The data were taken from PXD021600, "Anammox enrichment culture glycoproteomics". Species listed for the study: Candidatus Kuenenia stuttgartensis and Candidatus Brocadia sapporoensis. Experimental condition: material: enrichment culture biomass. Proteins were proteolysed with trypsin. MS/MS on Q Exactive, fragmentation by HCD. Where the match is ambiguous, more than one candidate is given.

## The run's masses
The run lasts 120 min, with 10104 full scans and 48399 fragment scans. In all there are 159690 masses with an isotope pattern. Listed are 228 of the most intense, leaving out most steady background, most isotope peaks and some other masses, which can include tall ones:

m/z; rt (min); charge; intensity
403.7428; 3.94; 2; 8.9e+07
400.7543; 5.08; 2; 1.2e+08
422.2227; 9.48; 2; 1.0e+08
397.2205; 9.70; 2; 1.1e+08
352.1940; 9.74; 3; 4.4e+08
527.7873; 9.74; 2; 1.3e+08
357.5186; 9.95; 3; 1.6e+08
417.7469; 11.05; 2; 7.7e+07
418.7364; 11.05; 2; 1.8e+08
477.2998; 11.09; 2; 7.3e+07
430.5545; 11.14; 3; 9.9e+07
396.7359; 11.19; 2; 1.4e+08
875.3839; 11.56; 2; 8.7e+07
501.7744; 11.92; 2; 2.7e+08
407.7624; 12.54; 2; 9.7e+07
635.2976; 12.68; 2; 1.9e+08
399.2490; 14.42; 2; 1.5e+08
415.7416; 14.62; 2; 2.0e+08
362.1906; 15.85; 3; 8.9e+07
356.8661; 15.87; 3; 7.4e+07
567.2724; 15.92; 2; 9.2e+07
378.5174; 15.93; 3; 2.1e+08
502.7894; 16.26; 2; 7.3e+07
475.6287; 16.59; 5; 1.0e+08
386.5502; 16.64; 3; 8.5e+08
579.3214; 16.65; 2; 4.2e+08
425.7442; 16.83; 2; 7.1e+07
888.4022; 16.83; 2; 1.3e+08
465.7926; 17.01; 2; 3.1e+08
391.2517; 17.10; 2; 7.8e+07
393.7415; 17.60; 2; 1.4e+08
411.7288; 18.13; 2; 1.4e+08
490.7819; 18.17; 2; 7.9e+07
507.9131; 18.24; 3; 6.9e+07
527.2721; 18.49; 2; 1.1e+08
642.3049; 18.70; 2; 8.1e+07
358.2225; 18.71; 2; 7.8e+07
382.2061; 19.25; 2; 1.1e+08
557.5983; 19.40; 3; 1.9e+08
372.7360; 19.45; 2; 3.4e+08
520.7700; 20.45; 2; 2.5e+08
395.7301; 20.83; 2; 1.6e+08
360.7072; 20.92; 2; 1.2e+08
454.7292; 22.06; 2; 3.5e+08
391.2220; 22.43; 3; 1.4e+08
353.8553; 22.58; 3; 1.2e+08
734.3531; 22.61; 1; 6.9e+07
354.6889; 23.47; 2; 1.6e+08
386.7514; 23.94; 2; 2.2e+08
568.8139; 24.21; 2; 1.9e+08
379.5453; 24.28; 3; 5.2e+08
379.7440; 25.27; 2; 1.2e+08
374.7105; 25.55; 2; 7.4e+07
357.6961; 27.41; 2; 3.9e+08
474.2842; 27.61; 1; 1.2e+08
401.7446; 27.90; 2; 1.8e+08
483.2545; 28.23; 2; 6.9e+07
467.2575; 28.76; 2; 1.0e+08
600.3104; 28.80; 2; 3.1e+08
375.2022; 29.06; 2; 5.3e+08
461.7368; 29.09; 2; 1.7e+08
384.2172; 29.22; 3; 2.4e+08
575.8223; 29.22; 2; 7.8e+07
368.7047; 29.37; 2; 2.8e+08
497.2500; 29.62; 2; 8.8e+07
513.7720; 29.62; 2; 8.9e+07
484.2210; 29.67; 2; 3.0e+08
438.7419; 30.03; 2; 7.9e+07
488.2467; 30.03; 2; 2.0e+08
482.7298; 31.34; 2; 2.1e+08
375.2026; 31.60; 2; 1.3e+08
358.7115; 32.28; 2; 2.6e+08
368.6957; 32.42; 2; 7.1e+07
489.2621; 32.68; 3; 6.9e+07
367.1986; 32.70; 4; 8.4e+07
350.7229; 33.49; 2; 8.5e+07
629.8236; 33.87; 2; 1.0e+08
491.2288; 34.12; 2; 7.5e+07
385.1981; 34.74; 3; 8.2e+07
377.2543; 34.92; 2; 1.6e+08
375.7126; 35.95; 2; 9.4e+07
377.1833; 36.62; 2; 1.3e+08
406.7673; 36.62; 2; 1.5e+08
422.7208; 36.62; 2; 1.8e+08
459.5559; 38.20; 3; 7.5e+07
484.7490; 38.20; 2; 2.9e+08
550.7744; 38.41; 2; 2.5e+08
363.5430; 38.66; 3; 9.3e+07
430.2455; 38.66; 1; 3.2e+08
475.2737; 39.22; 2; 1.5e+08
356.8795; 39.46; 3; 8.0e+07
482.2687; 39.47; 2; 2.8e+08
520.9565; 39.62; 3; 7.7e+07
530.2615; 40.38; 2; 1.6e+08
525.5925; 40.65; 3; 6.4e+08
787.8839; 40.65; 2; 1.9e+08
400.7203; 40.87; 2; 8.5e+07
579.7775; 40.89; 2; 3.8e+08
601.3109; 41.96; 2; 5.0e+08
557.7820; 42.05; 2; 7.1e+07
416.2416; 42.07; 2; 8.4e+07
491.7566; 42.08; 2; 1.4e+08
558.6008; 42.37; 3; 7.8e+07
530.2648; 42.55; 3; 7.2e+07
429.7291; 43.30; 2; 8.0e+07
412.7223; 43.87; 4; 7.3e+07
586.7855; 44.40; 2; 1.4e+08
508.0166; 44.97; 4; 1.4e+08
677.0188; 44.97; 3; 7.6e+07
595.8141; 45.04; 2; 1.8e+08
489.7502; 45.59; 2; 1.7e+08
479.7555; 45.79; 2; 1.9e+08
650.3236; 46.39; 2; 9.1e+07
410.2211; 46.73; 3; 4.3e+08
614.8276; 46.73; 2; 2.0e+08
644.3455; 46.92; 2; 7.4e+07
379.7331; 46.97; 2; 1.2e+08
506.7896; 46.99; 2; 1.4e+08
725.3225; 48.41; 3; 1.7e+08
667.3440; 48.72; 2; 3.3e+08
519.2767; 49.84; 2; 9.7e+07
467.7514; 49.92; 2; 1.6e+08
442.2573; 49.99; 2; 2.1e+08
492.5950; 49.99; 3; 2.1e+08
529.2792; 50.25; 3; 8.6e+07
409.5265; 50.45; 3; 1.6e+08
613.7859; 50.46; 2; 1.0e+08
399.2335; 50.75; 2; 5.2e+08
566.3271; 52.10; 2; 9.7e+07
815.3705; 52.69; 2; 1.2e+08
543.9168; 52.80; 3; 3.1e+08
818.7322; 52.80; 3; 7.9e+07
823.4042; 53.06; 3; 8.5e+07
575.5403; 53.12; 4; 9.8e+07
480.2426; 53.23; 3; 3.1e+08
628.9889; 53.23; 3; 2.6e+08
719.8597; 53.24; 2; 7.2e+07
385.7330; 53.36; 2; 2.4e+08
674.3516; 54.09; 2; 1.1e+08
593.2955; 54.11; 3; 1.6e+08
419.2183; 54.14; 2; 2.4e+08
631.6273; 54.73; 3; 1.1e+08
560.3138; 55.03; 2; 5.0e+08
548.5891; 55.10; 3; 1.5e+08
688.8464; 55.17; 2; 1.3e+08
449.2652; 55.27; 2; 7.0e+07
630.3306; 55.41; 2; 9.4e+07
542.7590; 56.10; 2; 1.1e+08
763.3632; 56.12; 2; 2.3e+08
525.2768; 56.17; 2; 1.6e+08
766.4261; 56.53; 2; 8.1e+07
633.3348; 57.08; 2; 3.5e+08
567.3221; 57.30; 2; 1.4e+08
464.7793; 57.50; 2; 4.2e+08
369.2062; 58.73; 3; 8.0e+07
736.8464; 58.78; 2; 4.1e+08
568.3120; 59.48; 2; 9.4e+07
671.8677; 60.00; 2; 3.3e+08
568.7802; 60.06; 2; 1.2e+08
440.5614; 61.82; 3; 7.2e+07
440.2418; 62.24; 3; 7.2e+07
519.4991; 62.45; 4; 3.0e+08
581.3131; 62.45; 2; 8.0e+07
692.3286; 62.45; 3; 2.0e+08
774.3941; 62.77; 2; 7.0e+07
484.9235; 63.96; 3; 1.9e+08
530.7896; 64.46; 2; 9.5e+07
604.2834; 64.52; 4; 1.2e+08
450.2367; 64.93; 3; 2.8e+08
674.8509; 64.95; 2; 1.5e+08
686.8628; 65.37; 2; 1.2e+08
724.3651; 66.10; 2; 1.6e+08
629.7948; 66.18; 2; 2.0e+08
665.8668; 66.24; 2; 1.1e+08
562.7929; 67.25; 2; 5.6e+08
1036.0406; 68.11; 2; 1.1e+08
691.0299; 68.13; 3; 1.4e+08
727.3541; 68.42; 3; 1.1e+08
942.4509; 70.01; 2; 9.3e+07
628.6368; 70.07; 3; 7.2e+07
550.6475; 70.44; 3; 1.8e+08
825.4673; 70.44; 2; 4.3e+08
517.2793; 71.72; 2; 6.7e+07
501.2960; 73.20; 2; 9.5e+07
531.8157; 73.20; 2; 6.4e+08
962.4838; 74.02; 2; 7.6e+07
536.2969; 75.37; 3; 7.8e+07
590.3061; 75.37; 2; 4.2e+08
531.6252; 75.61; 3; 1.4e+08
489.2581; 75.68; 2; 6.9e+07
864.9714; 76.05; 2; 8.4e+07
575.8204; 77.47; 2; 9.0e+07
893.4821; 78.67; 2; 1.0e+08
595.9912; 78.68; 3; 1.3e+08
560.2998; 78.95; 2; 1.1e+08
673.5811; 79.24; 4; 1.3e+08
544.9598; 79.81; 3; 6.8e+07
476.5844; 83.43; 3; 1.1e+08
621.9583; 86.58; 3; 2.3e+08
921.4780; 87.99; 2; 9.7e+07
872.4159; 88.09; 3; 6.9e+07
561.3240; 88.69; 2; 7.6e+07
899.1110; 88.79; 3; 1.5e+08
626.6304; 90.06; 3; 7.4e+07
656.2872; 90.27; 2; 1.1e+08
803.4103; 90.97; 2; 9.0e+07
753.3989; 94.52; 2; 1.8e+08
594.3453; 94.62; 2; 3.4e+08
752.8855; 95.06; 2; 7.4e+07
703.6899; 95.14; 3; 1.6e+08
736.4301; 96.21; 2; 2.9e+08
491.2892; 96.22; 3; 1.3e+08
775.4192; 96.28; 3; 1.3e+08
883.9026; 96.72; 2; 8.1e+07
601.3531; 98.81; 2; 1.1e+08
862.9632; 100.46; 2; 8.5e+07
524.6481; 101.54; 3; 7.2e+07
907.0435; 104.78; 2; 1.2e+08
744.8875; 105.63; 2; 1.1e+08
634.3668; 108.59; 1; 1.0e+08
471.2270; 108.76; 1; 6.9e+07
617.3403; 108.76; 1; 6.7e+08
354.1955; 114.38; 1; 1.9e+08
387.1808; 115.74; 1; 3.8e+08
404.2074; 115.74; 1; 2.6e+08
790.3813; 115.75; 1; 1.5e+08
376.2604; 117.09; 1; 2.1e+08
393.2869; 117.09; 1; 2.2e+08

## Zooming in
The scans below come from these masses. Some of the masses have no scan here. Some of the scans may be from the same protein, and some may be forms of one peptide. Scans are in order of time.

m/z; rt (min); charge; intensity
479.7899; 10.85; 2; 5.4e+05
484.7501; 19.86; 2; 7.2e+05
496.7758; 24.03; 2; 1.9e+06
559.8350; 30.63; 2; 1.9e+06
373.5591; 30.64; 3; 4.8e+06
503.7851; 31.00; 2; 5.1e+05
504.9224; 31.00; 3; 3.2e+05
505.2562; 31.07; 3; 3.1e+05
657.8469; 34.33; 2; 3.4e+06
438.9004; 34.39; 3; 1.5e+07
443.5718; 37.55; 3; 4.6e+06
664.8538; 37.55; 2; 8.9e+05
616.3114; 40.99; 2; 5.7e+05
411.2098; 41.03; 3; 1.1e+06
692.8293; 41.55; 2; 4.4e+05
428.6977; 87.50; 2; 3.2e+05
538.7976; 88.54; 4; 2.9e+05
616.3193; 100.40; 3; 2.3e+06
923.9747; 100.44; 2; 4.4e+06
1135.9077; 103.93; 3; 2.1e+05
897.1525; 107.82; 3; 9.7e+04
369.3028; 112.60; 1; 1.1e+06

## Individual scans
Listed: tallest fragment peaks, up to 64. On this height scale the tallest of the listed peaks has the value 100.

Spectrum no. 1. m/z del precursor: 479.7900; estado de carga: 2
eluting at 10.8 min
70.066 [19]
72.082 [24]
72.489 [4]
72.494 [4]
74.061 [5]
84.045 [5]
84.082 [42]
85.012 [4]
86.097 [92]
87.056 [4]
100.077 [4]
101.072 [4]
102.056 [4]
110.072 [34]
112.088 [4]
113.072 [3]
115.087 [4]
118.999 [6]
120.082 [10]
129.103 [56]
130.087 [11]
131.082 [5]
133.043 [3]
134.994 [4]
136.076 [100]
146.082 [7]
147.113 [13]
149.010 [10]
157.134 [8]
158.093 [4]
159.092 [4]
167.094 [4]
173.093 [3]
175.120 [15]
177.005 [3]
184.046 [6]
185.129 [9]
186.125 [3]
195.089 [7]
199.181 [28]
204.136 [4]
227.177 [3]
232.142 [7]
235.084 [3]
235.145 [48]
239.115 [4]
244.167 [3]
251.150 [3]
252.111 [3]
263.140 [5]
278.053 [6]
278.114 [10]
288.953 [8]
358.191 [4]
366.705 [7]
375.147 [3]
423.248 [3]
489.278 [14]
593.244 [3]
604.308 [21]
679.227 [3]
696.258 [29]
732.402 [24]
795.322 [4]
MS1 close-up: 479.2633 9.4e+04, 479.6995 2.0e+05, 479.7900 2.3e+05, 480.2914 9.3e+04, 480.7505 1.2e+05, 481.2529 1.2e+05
Proposed sequence: IIKDSNLR (0.75)
Peak annotations: 84.08 imm. K-NH3, 86.10 imm. L/I, 87.06 imm. N, 112.09 imm. R-NH3, 158.09 y1-NH3, 175.12 y1, 199.18 a2, 227.18 b2, 358.19 y6-NH3²⁺, 366.71 y6²⁺, 423.25 y7²⁺, 489.28 y4, 604.31 y5, 732.40 y6

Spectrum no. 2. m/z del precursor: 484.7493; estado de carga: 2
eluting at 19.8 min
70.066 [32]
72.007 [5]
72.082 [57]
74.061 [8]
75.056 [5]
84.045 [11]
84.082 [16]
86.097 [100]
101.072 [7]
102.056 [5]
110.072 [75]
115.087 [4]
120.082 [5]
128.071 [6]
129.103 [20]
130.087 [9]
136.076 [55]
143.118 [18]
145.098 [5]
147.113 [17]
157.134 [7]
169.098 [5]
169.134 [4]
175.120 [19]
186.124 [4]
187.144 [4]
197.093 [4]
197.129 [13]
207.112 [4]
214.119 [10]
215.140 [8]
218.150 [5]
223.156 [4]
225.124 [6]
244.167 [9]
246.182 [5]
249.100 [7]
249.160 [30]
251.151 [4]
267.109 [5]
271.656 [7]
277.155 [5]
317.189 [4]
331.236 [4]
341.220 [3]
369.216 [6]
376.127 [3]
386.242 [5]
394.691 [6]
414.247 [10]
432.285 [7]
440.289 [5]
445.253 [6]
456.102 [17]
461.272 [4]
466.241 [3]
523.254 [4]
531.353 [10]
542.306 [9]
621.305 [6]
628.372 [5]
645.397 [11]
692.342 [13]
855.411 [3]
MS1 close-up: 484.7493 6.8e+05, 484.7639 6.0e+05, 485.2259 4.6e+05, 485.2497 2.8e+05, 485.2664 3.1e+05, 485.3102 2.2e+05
Proposed sequence: LYAC(cam)SGAVK (0.99)
Peak annotations: 72.08 imm. V, 84.08 imm. K-NH3, 86.10 imm. L/I, 129.10 y1-H2O, 130.09 y1-NH3, 136.08 imm. Y, 147.11 y1, 246.18 y2, 249.16 a2, 277.16 b2, 376.13 internal AC(cam)SG, 461.27 y5, 621.31 y6, 692.34 y7, 855.41 y8

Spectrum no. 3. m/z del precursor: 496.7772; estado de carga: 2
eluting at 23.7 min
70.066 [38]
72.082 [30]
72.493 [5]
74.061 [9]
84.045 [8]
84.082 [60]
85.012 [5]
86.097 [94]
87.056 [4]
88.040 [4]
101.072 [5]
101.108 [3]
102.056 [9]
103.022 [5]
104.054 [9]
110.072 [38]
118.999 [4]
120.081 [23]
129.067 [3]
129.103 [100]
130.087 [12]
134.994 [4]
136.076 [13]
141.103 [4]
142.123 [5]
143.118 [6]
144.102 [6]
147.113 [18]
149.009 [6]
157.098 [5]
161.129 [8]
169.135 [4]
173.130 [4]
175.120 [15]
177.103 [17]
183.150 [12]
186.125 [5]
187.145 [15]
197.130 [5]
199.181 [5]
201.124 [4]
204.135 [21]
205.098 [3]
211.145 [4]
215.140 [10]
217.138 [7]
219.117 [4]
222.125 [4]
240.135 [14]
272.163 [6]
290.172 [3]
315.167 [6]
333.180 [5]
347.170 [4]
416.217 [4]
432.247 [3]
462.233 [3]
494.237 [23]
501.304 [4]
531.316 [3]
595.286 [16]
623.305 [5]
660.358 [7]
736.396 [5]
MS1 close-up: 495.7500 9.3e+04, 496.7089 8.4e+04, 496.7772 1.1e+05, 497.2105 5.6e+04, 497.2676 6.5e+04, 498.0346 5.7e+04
Proposed sequence: GFKEVVEGK (0.99)
Peak annotations: 72.08 imm. V, 84.05 imm. E-H2O, 84.08 imm. K-NH3, 101.11 imm. K, 102.06 imm. E, 120.08 imm. F, 129.10 y1-H2O, 130.09 y1-NH3, 147.11 y1, 177.10 a2, 186.13 y2-H2O, 204.14 y2, 205.10 b2, 315.17 y3-H2O, 333.18 y3, 432.25 y4, 462.23 b4, 531.32 y5, 660.36 y6

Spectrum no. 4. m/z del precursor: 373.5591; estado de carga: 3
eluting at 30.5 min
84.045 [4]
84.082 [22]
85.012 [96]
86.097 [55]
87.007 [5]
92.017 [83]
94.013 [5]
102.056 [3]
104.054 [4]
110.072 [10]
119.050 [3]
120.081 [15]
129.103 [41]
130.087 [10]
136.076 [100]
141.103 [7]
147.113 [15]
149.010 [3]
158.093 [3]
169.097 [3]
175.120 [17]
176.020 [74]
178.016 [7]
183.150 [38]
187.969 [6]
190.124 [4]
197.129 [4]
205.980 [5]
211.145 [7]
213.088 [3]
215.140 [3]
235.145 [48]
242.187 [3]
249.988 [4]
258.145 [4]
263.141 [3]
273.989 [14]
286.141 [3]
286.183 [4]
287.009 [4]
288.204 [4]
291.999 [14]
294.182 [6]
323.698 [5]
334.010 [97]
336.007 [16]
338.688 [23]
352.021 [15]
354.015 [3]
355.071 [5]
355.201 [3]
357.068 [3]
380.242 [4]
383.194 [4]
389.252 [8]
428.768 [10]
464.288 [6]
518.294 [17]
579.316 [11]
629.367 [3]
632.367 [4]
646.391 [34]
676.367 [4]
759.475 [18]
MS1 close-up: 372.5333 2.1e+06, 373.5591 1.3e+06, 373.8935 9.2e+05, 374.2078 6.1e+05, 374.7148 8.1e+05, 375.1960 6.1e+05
Proposed sequence: YVPLKETIR (0.99)
Peak annotations: 84.05 imm. E-H2O, 84.08 imm. K-NH3, 86.10 imm. L/I, 102.06 imm. E, 136.08 imm. Y, 158.09 y1-NH3, 175.12 y1, 235.15 a2, 263.14 b2, 286.18 y7³⁺, 288.20 y2, 323.70 y5²⁺, 380.24 y6²⁺, 389.25 y3, 428.77 y7²⁺, 518.29 y4, 629.37 y5-NH3, 646.39 y5, 759.48 y6

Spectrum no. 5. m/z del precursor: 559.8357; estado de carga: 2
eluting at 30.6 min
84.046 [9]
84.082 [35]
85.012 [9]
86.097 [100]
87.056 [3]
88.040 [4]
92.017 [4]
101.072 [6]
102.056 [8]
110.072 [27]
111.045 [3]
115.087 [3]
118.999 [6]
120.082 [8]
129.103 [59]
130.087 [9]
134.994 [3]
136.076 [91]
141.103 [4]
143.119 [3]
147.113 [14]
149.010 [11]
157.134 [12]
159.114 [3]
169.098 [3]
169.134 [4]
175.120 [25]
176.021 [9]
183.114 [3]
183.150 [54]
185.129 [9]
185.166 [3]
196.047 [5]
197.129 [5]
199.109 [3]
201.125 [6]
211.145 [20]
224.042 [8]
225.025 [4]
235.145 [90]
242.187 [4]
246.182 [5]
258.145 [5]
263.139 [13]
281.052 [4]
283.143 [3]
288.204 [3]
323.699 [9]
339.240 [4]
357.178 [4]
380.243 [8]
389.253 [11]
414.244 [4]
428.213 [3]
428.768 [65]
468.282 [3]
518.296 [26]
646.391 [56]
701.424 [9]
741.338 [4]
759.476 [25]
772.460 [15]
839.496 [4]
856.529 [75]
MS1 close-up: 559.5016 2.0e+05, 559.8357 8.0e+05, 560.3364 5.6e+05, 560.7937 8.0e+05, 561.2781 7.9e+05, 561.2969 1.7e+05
Same neutral mass as scan 4, at another charge and at about the same time. Shared peaks include scan 4's y2, y3, y4, y5, y5²⁺, y6, y6²⁺ and y7²⁺.
Proposed sequence: YVPLKETIR (0.99)
Peak annotations: 84.05 imm. E-H2O, 84.08 imm. K-NH3, 86.10 imm. L/I, 102.06 imm. E, 136.08 imm. Y, 169.13 internal VP-CO, 175.12 y1, 183.15 internal PL-CO, 197.13 internal VP, 211.15 internal PL, 235.15 a2, 242.19 internal LK, 258.15 internal KE, 263.14 b2, 288.20 y2, 323.70 y5²⁺, 339.24 internal PLK, 380.24 y6²⁺, 389.25 y3, 428.77 y7²⁺, 468.28 internal PLKE, 518.30 y4, 646.39 y5, 759.48 y6, 839.50 y7-NH3, 856.53 y7

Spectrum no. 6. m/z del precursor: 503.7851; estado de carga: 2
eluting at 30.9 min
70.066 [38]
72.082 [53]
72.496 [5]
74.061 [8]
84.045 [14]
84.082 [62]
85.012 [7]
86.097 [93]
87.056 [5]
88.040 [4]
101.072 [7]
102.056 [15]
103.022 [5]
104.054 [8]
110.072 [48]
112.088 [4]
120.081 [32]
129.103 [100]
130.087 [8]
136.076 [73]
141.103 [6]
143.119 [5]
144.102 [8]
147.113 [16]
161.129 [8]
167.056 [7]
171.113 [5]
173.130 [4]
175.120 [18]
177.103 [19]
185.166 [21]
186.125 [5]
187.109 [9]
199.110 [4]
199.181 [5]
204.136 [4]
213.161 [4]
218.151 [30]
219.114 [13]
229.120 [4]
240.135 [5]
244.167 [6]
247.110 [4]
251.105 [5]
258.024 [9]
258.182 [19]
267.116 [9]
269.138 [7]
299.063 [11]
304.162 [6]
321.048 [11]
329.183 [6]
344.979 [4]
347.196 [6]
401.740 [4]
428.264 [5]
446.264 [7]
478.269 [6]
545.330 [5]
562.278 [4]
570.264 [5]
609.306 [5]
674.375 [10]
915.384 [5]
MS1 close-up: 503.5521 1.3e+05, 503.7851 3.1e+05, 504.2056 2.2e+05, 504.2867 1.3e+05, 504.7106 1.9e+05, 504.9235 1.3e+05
Compared with scan 3, this peptide measures about 14.02 Da heavier. Shared peaks include scan 3's y1 and y2. Moved by the same mass: scan 3's y3 to 347.20, y4 to 446.26, y5 to 545.33, y6 to 674.38.
Proposed sequence: GFKEVVE(me)GK (0.75)
Peak annotations: 72.08 imm. V, 84.05 imm. E-H2O, 84.08 imm. K-NH3, 102.06 imm. E, 120.08 imm. F, 129.10 y1-H2O, 130.09 y1-NH3, 147.11 y1, 177.10 a2, 186.13 y2-H2O, 187.11 y2-NH3, 204.14 y2, 329.18 y3-H2O, 347.20 y3, 401.74 y7²⁺, 446.26 y4, 545.33 y5, 674.38 y6

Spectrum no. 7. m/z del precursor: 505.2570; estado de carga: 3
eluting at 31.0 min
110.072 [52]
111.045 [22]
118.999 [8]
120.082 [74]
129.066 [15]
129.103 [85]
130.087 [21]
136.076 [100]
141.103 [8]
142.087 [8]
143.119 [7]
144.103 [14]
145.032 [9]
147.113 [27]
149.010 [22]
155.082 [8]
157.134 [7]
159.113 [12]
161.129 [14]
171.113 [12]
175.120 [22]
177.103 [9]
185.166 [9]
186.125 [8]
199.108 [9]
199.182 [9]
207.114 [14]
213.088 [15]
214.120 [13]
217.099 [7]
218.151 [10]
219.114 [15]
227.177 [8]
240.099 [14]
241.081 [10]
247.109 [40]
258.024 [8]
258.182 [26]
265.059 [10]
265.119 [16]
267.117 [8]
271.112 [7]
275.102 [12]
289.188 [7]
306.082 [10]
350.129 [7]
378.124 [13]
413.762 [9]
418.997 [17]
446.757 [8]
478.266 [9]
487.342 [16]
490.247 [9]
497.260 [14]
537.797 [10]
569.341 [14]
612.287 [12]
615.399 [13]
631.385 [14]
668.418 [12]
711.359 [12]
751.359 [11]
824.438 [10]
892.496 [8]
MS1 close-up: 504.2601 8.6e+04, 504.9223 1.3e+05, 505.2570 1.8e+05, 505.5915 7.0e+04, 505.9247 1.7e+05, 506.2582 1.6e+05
Proposed sequence: EYEQAGGYQALRK isolated at M+1 (0.75)
Peak annotations: 129.10 y1-H2O, 130.09 y1-NH3, 136.08 imm. Y, 147.11 y1, 265.12 a2, 275.10 b2-H2O, 446.76 y8²⁺, 487.34 y4, 537.80 y10-NH3²⁺, 615.40 y5, 892.50 y8

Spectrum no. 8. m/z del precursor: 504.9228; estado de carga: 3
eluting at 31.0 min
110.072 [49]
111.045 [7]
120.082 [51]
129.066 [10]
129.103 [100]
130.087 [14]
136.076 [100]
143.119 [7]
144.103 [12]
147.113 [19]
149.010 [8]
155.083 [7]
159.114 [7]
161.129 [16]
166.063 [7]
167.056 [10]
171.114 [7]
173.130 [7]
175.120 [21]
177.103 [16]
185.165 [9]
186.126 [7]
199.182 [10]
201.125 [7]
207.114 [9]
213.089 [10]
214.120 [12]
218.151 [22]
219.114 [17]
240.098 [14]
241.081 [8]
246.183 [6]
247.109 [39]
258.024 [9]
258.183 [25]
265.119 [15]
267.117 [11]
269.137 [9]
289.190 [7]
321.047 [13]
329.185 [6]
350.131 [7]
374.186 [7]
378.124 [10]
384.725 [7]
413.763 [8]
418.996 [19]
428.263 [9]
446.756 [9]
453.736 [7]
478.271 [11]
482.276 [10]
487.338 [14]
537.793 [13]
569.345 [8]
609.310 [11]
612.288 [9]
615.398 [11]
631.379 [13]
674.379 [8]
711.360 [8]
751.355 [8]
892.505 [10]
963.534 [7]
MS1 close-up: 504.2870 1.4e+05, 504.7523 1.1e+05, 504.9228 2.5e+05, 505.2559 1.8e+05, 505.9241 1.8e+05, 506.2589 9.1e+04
Proposed sequence: EYEQAGGYQALRK (0.90)
Peak annotations: 129.10 y1-H2O, 130.09 y1-NH3, 136.08 imm. Y, 147.11 y1, 265.12 a2, 446.76 y8²⁺, 482.28 y9²⁺, 487.34 y4, 537.79 y10-NH3²⁺, 615.40 y5, 892.51 y8, 963.53 y9

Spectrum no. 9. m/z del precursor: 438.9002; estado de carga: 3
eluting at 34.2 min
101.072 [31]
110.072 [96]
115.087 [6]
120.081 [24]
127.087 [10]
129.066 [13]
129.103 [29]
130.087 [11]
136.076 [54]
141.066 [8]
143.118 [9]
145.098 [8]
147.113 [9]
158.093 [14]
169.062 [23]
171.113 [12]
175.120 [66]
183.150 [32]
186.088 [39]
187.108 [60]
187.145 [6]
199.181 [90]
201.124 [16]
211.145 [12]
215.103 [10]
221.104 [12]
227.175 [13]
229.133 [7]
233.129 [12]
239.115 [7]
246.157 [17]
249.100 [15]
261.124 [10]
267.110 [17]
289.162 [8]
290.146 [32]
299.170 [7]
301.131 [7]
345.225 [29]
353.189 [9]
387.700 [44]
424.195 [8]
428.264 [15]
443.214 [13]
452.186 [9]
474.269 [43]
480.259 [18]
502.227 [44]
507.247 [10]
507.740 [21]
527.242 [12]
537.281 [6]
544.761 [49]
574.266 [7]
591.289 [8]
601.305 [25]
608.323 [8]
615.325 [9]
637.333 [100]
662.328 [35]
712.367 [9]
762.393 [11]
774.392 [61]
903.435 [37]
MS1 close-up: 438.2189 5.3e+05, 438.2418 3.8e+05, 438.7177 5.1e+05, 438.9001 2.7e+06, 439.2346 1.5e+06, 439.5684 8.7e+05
Proposed sequence: ILGQEHYEVAR (0.99)
Peak annotations: 101.07 imm. Q, 110.07 imm. H, 136.08 imm. Y, 143.12 internal LG-CO, 158.09 y1-NH3, 171.11 internal LG, 175.12 y1, 186.09 internal GQ, 199.18 a2, 227.18 b2, 229.13 y2-NH3, 239.12 internal EH-CO, 246.16 y2, 249.10 internal EH-H2O, 267.11 internal EH, 299.17 internal LGQ, 301.13 internal HY, 345.23 y3, 387.70 y6²⁺, 443.21 y7-H2O²⁺, 474.27 y4, 507.25 y8-H2O²⁺, 507.74 y8-NH3²⁺, 544.76 y9²⁺, 601.31 y10²⁺, 637.33 y5, 774.39 y6, 903.44 y7

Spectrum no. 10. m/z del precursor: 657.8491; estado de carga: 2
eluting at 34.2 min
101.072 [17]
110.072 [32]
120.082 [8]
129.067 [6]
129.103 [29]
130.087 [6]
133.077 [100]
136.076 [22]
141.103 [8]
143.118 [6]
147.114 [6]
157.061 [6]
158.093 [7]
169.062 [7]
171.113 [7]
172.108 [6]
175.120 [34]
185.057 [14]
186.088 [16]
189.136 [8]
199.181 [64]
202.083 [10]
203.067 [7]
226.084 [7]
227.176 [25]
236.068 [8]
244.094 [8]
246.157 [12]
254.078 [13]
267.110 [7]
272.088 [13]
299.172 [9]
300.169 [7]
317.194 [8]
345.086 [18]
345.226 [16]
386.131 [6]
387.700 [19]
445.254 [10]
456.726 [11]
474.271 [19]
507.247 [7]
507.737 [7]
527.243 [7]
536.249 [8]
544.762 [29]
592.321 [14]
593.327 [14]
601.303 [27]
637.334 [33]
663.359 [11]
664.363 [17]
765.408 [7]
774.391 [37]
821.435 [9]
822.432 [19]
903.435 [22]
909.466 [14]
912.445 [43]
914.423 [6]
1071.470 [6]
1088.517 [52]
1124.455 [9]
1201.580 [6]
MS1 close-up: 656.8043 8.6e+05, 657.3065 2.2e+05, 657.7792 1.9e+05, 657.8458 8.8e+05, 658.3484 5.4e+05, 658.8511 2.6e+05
The same neutral mass as scan 9, at another charge and at about the same time. Shared peaks include scan 9's y3, y4, y5, y6, y6²⁺, y7, y9²⁺ and y10²⁺.
Proposed sequence: ILGQEHYEVAR (0.99)
Peak annotations: 101.07 imm. Q, 110.07 imm. H, 136.08 imm. Y, 143.12 internal LG-CO, 158.09 y1-NH3, 171.11 internal LG, 175.12 y1, 186.09 internal GQ, 199.18 a2, 227.18 b2, 246.16 y2, 267.11 internal EH, 299.17 internal LGQ, 345.23 y3, 387.70 y6²⁺, 474.27 y4, 507.25 y8-H2O²⁺, 507.74 y8-NH3²⁺, 536.25 y9-NH3²⁺, 544.76 y9²⁺, 601.30 y10²⁺, 637.33 y5, 774.39 y6, 903.44 y7, 1088.52 y9

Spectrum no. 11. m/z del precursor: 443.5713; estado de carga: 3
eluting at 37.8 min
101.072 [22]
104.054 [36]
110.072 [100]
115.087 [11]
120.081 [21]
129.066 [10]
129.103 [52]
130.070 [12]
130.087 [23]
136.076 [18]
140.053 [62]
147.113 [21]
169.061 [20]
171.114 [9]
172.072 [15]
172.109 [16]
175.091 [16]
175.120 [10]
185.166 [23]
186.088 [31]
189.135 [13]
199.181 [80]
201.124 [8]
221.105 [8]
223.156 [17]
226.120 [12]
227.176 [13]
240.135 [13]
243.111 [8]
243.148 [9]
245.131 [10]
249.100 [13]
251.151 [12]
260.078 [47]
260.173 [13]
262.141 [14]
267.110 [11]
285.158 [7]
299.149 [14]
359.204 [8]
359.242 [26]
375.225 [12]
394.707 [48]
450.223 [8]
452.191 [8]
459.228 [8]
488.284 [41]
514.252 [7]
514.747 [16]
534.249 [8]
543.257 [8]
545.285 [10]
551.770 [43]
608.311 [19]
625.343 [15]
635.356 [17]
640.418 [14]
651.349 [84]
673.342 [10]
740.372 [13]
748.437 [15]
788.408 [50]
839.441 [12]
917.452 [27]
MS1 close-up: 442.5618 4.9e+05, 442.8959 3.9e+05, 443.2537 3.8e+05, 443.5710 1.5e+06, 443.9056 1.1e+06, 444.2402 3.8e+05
Against scan 10, the neutral mass is about 14.01 Da heavier. Shared peaks include that scan's b2. Shifted by that mass: scan 10's y2 to 260.17, y3 to 359.24, y4 to 488.28, y5 to 651.35, y6 to 788.41.
Proposed sequence: ILGQEHYEVAR(me) (0.90)
Peak annotations: 101.07 imm. Q, 110.07 imm. H, 136.08 imm. Y, 171.11 internal LG, 172.11 y1-NH3, 186.09 internal GQ, 189.14 y1, 199.18 a2, 227.18 b2, 243.15 y2-NH3, 249.10 internal EH-H2O, 260.17 y2, 267.11 internal EH, 359.24 y3, 394.71 y6²⁺, 450.22 y7-H2O²⁺, 452.19 internal GQEH, 459.23 y7²⁺, 488.28 y4, 514.25 y8-H2O²⁺, 514.75 y8-NH3²⁺, 543.26 y9-NH3²⁺, 551.77 y9²⁺, 608.31 y10²⁺, 651.35 y5, 788.41 y6, 917.45 y7

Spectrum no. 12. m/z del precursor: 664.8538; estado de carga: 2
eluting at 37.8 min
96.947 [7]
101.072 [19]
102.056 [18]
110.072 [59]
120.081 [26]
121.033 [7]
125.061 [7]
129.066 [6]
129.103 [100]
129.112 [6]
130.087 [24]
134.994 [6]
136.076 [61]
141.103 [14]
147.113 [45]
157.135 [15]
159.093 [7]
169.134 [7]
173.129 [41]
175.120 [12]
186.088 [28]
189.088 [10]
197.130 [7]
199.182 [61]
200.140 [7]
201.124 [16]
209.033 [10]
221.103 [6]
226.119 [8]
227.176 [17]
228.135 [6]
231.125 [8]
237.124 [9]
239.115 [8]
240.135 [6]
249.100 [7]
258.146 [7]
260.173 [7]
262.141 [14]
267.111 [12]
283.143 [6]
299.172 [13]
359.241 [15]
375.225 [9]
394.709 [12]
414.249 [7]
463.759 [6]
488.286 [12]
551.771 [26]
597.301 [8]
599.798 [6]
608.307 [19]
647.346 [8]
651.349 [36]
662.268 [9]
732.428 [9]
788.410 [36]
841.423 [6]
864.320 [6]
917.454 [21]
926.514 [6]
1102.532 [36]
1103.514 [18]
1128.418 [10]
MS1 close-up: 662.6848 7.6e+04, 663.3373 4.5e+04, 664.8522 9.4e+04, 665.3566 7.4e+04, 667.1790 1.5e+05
The same neutral mass as scan 11, in a different charge state and at about the same time. Shared peaks include that scan's y3, y4, y5, y6, y6²⁺, y7, y9²⁺ and y10²⁺.
Proposed sequence: ILGQEHYEVAR(me) (0.55); ILGQEHYE(me)VAR (0.10)
Peak annotations (best match): 101.07 imm. Q, 102.06 imm. E, 110.07 imm. H, 136.08 imm. Y, 199.18 a2, 227.18 b2, 260.17 y2, 299.17 internal LGQ, 359.24 y3, 394.71 y6²⁺, 488.29 y4, 551.77 y9²⁺, 599.80 y10-NH3²⁺, 608.31 y10²⁺, 651.35 y5, 788.41 y6, 841.42 b7, 917.45 y7, 1102.53 y9

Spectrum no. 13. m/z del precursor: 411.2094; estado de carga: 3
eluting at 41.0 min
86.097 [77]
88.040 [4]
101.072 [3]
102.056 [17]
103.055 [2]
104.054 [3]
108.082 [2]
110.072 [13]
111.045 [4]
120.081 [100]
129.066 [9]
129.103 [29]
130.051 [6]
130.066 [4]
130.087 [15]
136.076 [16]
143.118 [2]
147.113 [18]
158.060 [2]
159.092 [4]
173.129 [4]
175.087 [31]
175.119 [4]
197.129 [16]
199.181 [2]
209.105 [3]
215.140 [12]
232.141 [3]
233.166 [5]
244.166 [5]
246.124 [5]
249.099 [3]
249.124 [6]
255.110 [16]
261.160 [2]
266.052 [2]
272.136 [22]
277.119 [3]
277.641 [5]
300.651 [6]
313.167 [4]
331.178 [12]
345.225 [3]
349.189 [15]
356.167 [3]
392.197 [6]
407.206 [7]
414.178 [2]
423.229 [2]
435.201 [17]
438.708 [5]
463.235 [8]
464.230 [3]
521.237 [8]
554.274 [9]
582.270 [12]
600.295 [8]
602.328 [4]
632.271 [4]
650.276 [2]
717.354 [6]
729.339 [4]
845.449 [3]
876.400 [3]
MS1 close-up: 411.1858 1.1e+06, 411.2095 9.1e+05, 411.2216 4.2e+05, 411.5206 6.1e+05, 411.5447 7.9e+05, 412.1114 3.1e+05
Proposed sequence: EIIFEHAGGMK (0.90)
Peak annotations: 86.10 imm. L/I, 101.07 internal AG-CO, 102.06 a1, 104.05 imm. M, 110.07 imm. H, 120.08 imm. F, 129.07 internal AG, 129.10 y1-H2O, 130.09 y1-NH3, 147.11 y1, 209.11 internal HA, 215.14 a2, 233.17 internal IF-CO, 249.12 internal FE-CO, 261.16 internal IF, 277.12 internal FE, 300.65 y6²⁺, 356.17 y7-H2O²⁺, 392.20 y4, 414.18 internal FEH, 438.71 y8²⁺, 463.24 y5, 600.30 y6, 729.34 y7, 876.40 y8

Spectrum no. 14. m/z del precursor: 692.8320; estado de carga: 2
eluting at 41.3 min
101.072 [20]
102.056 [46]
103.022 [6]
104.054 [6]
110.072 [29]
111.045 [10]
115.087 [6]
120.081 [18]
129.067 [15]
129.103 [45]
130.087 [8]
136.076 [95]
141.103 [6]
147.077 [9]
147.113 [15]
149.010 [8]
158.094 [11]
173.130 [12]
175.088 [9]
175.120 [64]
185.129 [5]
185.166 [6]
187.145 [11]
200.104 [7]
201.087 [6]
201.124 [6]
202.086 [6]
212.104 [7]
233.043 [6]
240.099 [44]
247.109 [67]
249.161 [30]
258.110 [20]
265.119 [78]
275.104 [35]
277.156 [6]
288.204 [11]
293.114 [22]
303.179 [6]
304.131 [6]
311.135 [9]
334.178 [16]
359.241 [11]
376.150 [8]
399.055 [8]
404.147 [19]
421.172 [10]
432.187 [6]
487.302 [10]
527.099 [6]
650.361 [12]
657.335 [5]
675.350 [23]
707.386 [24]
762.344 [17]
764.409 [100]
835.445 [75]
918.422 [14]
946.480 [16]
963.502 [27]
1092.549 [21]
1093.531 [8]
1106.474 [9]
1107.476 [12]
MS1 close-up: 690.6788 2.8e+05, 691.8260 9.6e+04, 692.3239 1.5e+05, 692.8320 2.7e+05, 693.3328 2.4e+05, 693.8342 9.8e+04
Relative to scan 8, the neutral mass is about 128.10 Da lighter. Moved by the same mass: that scan's y4 to 359.24 (y3 here), y5 to 487.30 (y4 here), y8 to 764.41 (y7 here), y9 to 835.45 (y8 here).
Proposed sequence: EYEQAGGYQALR (0.99)
Peak annotations: 101.07 imm. Q, 102.06 a1, 129.07 internal AG, 136.08 imm. Y, 158.09 y1-NH3, 175.12 y1, 185.13 internal AL, 200.10 internal QA, 240.10 internal EQ-H2O, 258.11 internal EQ, 265.12 a2, 275.10 b2-H2O, 288.20 y2, 293.11 b2, 359.24 y3, 404.15 b3-H2O, 421.17 internal YEQ, 487.30 y4, 650.36 y5, 707.39 y6, 764.41 y7, 835.45 y8, 946.48 y9-NH3, 963.50 y9, 1092.55 y10

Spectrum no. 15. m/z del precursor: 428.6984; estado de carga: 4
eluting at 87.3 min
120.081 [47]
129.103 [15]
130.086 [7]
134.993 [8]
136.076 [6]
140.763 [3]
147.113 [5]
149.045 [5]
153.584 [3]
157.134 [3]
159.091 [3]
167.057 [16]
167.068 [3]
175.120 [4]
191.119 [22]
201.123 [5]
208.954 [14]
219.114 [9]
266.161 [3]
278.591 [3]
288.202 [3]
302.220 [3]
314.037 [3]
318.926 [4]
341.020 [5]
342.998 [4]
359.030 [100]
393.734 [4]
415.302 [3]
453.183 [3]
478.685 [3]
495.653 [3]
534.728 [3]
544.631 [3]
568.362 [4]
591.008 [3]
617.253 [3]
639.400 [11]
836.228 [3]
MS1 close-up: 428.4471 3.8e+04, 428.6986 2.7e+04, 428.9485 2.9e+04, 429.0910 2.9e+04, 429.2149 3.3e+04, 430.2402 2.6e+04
Proposed sequence: none found

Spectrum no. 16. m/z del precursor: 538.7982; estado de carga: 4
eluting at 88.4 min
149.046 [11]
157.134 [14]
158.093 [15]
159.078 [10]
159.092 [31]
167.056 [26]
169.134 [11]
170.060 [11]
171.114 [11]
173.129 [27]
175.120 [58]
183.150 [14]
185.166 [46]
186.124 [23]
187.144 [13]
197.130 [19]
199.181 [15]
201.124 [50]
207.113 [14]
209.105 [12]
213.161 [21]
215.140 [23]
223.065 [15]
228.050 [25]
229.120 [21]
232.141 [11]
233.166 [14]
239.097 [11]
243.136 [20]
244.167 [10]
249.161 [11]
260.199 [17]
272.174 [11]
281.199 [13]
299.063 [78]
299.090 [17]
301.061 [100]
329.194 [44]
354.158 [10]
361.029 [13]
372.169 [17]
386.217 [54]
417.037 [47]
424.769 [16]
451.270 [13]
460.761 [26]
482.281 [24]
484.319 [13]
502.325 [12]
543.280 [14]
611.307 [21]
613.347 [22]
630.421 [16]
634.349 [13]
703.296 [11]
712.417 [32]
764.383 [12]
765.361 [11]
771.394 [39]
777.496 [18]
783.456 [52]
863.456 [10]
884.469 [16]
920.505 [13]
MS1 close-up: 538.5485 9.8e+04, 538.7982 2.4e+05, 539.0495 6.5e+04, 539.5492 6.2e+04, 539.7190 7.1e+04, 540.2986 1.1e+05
Proposed sequence: GKLEDLDILSFHAVNLGPGR isolated at M+1 (0.99)
Peak annotations: 158.09 y1-NH3, 175.12 y1, 186.12 b2, 232.14 y2, 281.20 b3-H2O, 329.19 y3, 354.16 internal SFH-H2O, 372.17 internal SFH, 386.22 y4, 460.76 y9²⁺, 482.28 y5-NH3, 543.28 b5, 613.35 y6, 634.35 y12²⁺, 712.42 y7, 771.39 b7, 783.46 y8, 884.47 b8, 920.51 y9

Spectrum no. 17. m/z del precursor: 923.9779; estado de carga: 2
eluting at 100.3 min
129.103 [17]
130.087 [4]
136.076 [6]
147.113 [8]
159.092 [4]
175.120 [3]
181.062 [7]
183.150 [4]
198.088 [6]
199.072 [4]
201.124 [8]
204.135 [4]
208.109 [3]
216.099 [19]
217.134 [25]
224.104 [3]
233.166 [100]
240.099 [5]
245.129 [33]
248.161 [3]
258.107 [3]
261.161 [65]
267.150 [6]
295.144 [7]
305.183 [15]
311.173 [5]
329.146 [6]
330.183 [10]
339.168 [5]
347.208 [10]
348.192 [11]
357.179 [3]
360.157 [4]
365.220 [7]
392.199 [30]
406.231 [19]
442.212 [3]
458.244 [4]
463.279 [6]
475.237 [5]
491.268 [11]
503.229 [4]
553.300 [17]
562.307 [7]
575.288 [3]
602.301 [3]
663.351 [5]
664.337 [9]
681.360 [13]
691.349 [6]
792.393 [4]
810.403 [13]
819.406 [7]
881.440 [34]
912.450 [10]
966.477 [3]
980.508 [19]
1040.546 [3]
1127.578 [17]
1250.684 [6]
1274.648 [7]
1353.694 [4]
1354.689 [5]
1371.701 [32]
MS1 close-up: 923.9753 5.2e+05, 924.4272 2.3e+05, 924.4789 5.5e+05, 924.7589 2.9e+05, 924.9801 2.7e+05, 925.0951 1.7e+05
Proposed sequence: FLSQPFFVAEQFTGTK (0.99)
Peak annotations: 129.10 y1-H2O, 130.09 y1-NH3, 147.11 y1, 198.09 internal SQ-H2O, 201.12 internal LS, 216.10 internal SQ, 217.13 internal PF-CO, 233.17 a2, 240.10 internal EQ-H2O, 245.13 internal PF, 248.16 y2, 258.11 internal EQ, 261.16 b2, 267.15 internal FF-CO, 295.14 internal FF, 305.18 y3, 329.15 internal AEQ, 330.18 b3-H2O, 348.19 b3, 392.20 internal PFF, 406.23 y4, 458.24 b4-H2O, 491.27 internal PFFV, 553.30 y5, 562.31 internal PFFVA, 663.35 y6-H2O, 664.34 y6-NH3, 681.36 y6, 691.35 internal PFFVAE, 792.39 y7-H2O, 810.40 y7, 881.44 y8, 980.51 y9, 1127.58 y10, 1274.65 y11, 1353.69 y12-H2O, 1354.69 y12-H2O+i, 1371.70 y12

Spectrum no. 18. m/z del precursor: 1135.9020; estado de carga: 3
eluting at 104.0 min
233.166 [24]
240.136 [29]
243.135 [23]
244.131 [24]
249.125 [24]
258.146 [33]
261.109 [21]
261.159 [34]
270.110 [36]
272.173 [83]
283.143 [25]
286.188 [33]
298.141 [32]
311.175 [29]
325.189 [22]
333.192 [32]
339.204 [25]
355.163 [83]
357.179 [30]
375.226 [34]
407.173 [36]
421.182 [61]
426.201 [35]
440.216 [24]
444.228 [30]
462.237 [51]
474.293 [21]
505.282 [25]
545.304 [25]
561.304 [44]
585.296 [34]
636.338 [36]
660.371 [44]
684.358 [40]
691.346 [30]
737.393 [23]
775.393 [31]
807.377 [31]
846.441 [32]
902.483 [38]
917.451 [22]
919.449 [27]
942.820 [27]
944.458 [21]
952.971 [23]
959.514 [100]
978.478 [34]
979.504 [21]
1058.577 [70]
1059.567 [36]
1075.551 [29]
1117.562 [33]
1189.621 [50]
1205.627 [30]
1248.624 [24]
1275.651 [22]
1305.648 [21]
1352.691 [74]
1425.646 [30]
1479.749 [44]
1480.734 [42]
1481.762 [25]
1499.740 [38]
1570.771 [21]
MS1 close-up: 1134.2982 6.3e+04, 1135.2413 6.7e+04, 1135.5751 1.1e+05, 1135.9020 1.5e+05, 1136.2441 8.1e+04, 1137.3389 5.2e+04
Proposed sequence: GFKEVVEGKYDNLPEQAFYMVGGIEEVVEK isolated at M+2 (0.99)
Peak annotations: 258.15 y2-H2O, 325.19 internal NLP, 333.19 b3, 355.16 internal PEQ, 357.18 internal GGIE, 375.23 y3, 426.20 internal PEQA, 440.22 internal DNLP, 444.23 b4-H2O, 462.24 b4, 474.29 y4, 561.30 b5, 660.37 b6, 846.44 b8, 902.48 y8, 917.45 b16²⁺, 944.46 b17-NH3²⁺, 952.97 b17²⁺, 959.51 y9, 1058.58 y10, 1189.62 y11, 1352.69 y12, 1479.75 b13, 1481.76 y13-H2O, 1499.74 y13, 1570.77 y14

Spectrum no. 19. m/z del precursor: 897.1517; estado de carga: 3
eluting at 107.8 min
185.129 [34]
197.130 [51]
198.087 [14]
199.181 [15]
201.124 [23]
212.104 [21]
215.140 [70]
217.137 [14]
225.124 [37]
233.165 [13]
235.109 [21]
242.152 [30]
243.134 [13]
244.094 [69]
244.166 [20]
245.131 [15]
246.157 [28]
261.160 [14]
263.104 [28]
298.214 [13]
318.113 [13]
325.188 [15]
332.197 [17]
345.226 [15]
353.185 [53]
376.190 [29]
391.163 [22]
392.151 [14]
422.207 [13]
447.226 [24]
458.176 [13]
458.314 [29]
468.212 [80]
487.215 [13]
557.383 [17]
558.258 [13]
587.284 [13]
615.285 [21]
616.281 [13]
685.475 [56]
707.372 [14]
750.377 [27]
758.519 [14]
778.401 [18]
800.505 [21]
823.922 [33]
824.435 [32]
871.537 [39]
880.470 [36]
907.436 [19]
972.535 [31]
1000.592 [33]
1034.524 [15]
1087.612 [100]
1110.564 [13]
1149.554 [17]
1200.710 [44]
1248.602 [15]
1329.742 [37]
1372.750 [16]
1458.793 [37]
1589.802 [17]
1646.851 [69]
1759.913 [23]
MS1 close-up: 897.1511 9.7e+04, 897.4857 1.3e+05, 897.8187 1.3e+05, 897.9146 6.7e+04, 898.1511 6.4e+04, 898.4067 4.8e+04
Proposed sequence: ELQDFIAILGMEELSEADKVLVAR (0.90)
Peak annotations: 185.13 internal IA, 201.12 internal LS, 215.14 a2, 225.12 b2-H2O, 233.17 internal FI-CO, 235.11 internal DF-CO, 242.15 internal LQ, 243.13 b2, 244.09 internal QD, 246.16 y2, 261.16 internal FI, 263.10 internal DF, 298.21 internal IAI, 318.11 internal GME, 332.20 internal FIA, 345.23 y3, 353.19 b3-H2O, 376.19 internal DFI, 391.16 internal QDF, 447.23 internal DFIA, 458.31 y4, 468.21 b4-H2O, 557.38 y5, 615.29 b5-H2O, 685.48 y6, 800.51 y7, 823.92 y15²⁺, 871.54 y8, 880.47 y16²⁺, 972.54 y18²⁺, 1000.59 y9, 1087.61 y10, 1200.71 y11, 1329.74 y12, 1458.79 y13, 1589.80 y14, 1646.85 y15, 1759.91 y16

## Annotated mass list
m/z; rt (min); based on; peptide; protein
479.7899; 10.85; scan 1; IIKDSNLR (uncertain); NADH-quinone oxidoreductase subunit F (A0A2C9CLJ4), if the peptide is right
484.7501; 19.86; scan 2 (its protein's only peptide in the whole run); LYAC(cam)SGAVK; DsrE/DsrF-like family protein (Q1Q5P6) (rests on one peptide)
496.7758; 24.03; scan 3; GFKEVVEGK; atpD
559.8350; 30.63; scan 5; YVPLKETIR; atpD
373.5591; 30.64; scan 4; YVPLKETIR; atpD
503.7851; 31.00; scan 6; GFKEVVE(me)GK (uncertain); atpD, if the peptide is right
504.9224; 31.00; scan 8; EYEQAGGYQALRK; NADH-quinone oxidoreductase subunit F (A0A2C9CLJ4)
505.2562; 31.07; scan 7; EYEQAGGYQALRK isolated at M+1 (uncertain); NADH-quinone oxidoreductase subunit F (A0A2C9CLJ4), if the peptide is right
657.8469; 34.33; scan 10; ILGQEHYEVAR; atpD
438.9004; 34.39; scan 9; ILGQEHYEVAR; atpD
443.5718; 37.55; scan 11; ILGQEHYEVAR(me); atpD
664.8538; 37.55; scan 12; ILGQEHYEVAR(me) (uncertain); atpD, if the peptide is right
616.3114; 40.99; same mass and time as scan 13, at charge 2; EIIFEHAGGMK; NADH-quinone oxidoreductase subunit F (A0A2C9CLJ4)
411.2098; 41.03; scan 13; EIIFEHAGGMK; NADH-quinone oxidoreductase subunit F (A0A2C9CLJ4)
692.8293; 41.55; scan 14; EYEQAGGYQALR; NADH-quinone oxidoreductase subunit F (A0A2C9CLJ4)
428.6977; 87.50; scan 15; not assigned; -
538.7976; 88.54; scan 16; GKLEDLDILSFHAVNLGPGR isolated at M+1; NADH-quinone oxidoreductase subunit F (A0A2C9CLJ4)
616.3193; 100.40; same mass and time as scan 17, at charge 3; FLSQPFFVAEQFTGTK; atpD
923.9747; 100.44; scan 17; FLSQPFFVAEQFTGTK; atpD
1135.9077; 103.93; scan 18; GFKEVVEGKYDNLPEQAFYMVGGIEEVVEK isolated at M+2; atpD
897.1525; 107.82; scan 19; ELQDFIAILGMEELSEADKVLVAR; atpD
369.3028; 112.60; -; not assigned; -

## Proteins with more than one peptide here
- Scans 3, 4, 5, 9, 10, 11, 17, 18 and 19: 6 peptides of ATP synthase subunit beta (atpD, Q1Q3H0, Kuenenia stuttgartiensis). These scans cover residues 358-368, 379-402, 409-424 and 427-465 of its 471 residues. Scans 6 and 12 may belong here too.
- Scans 8, 13, 14 and 16: 4 peptides of NADH-quinone oxidoreductase subunit F (nuoF_4, A0A2C9CLJ4, Kuenenia stuttgartiensis). These scans cover residues 22-34, 267-277 and 371-390 of its 426 residues. Scans 1 and 7 may belong here too.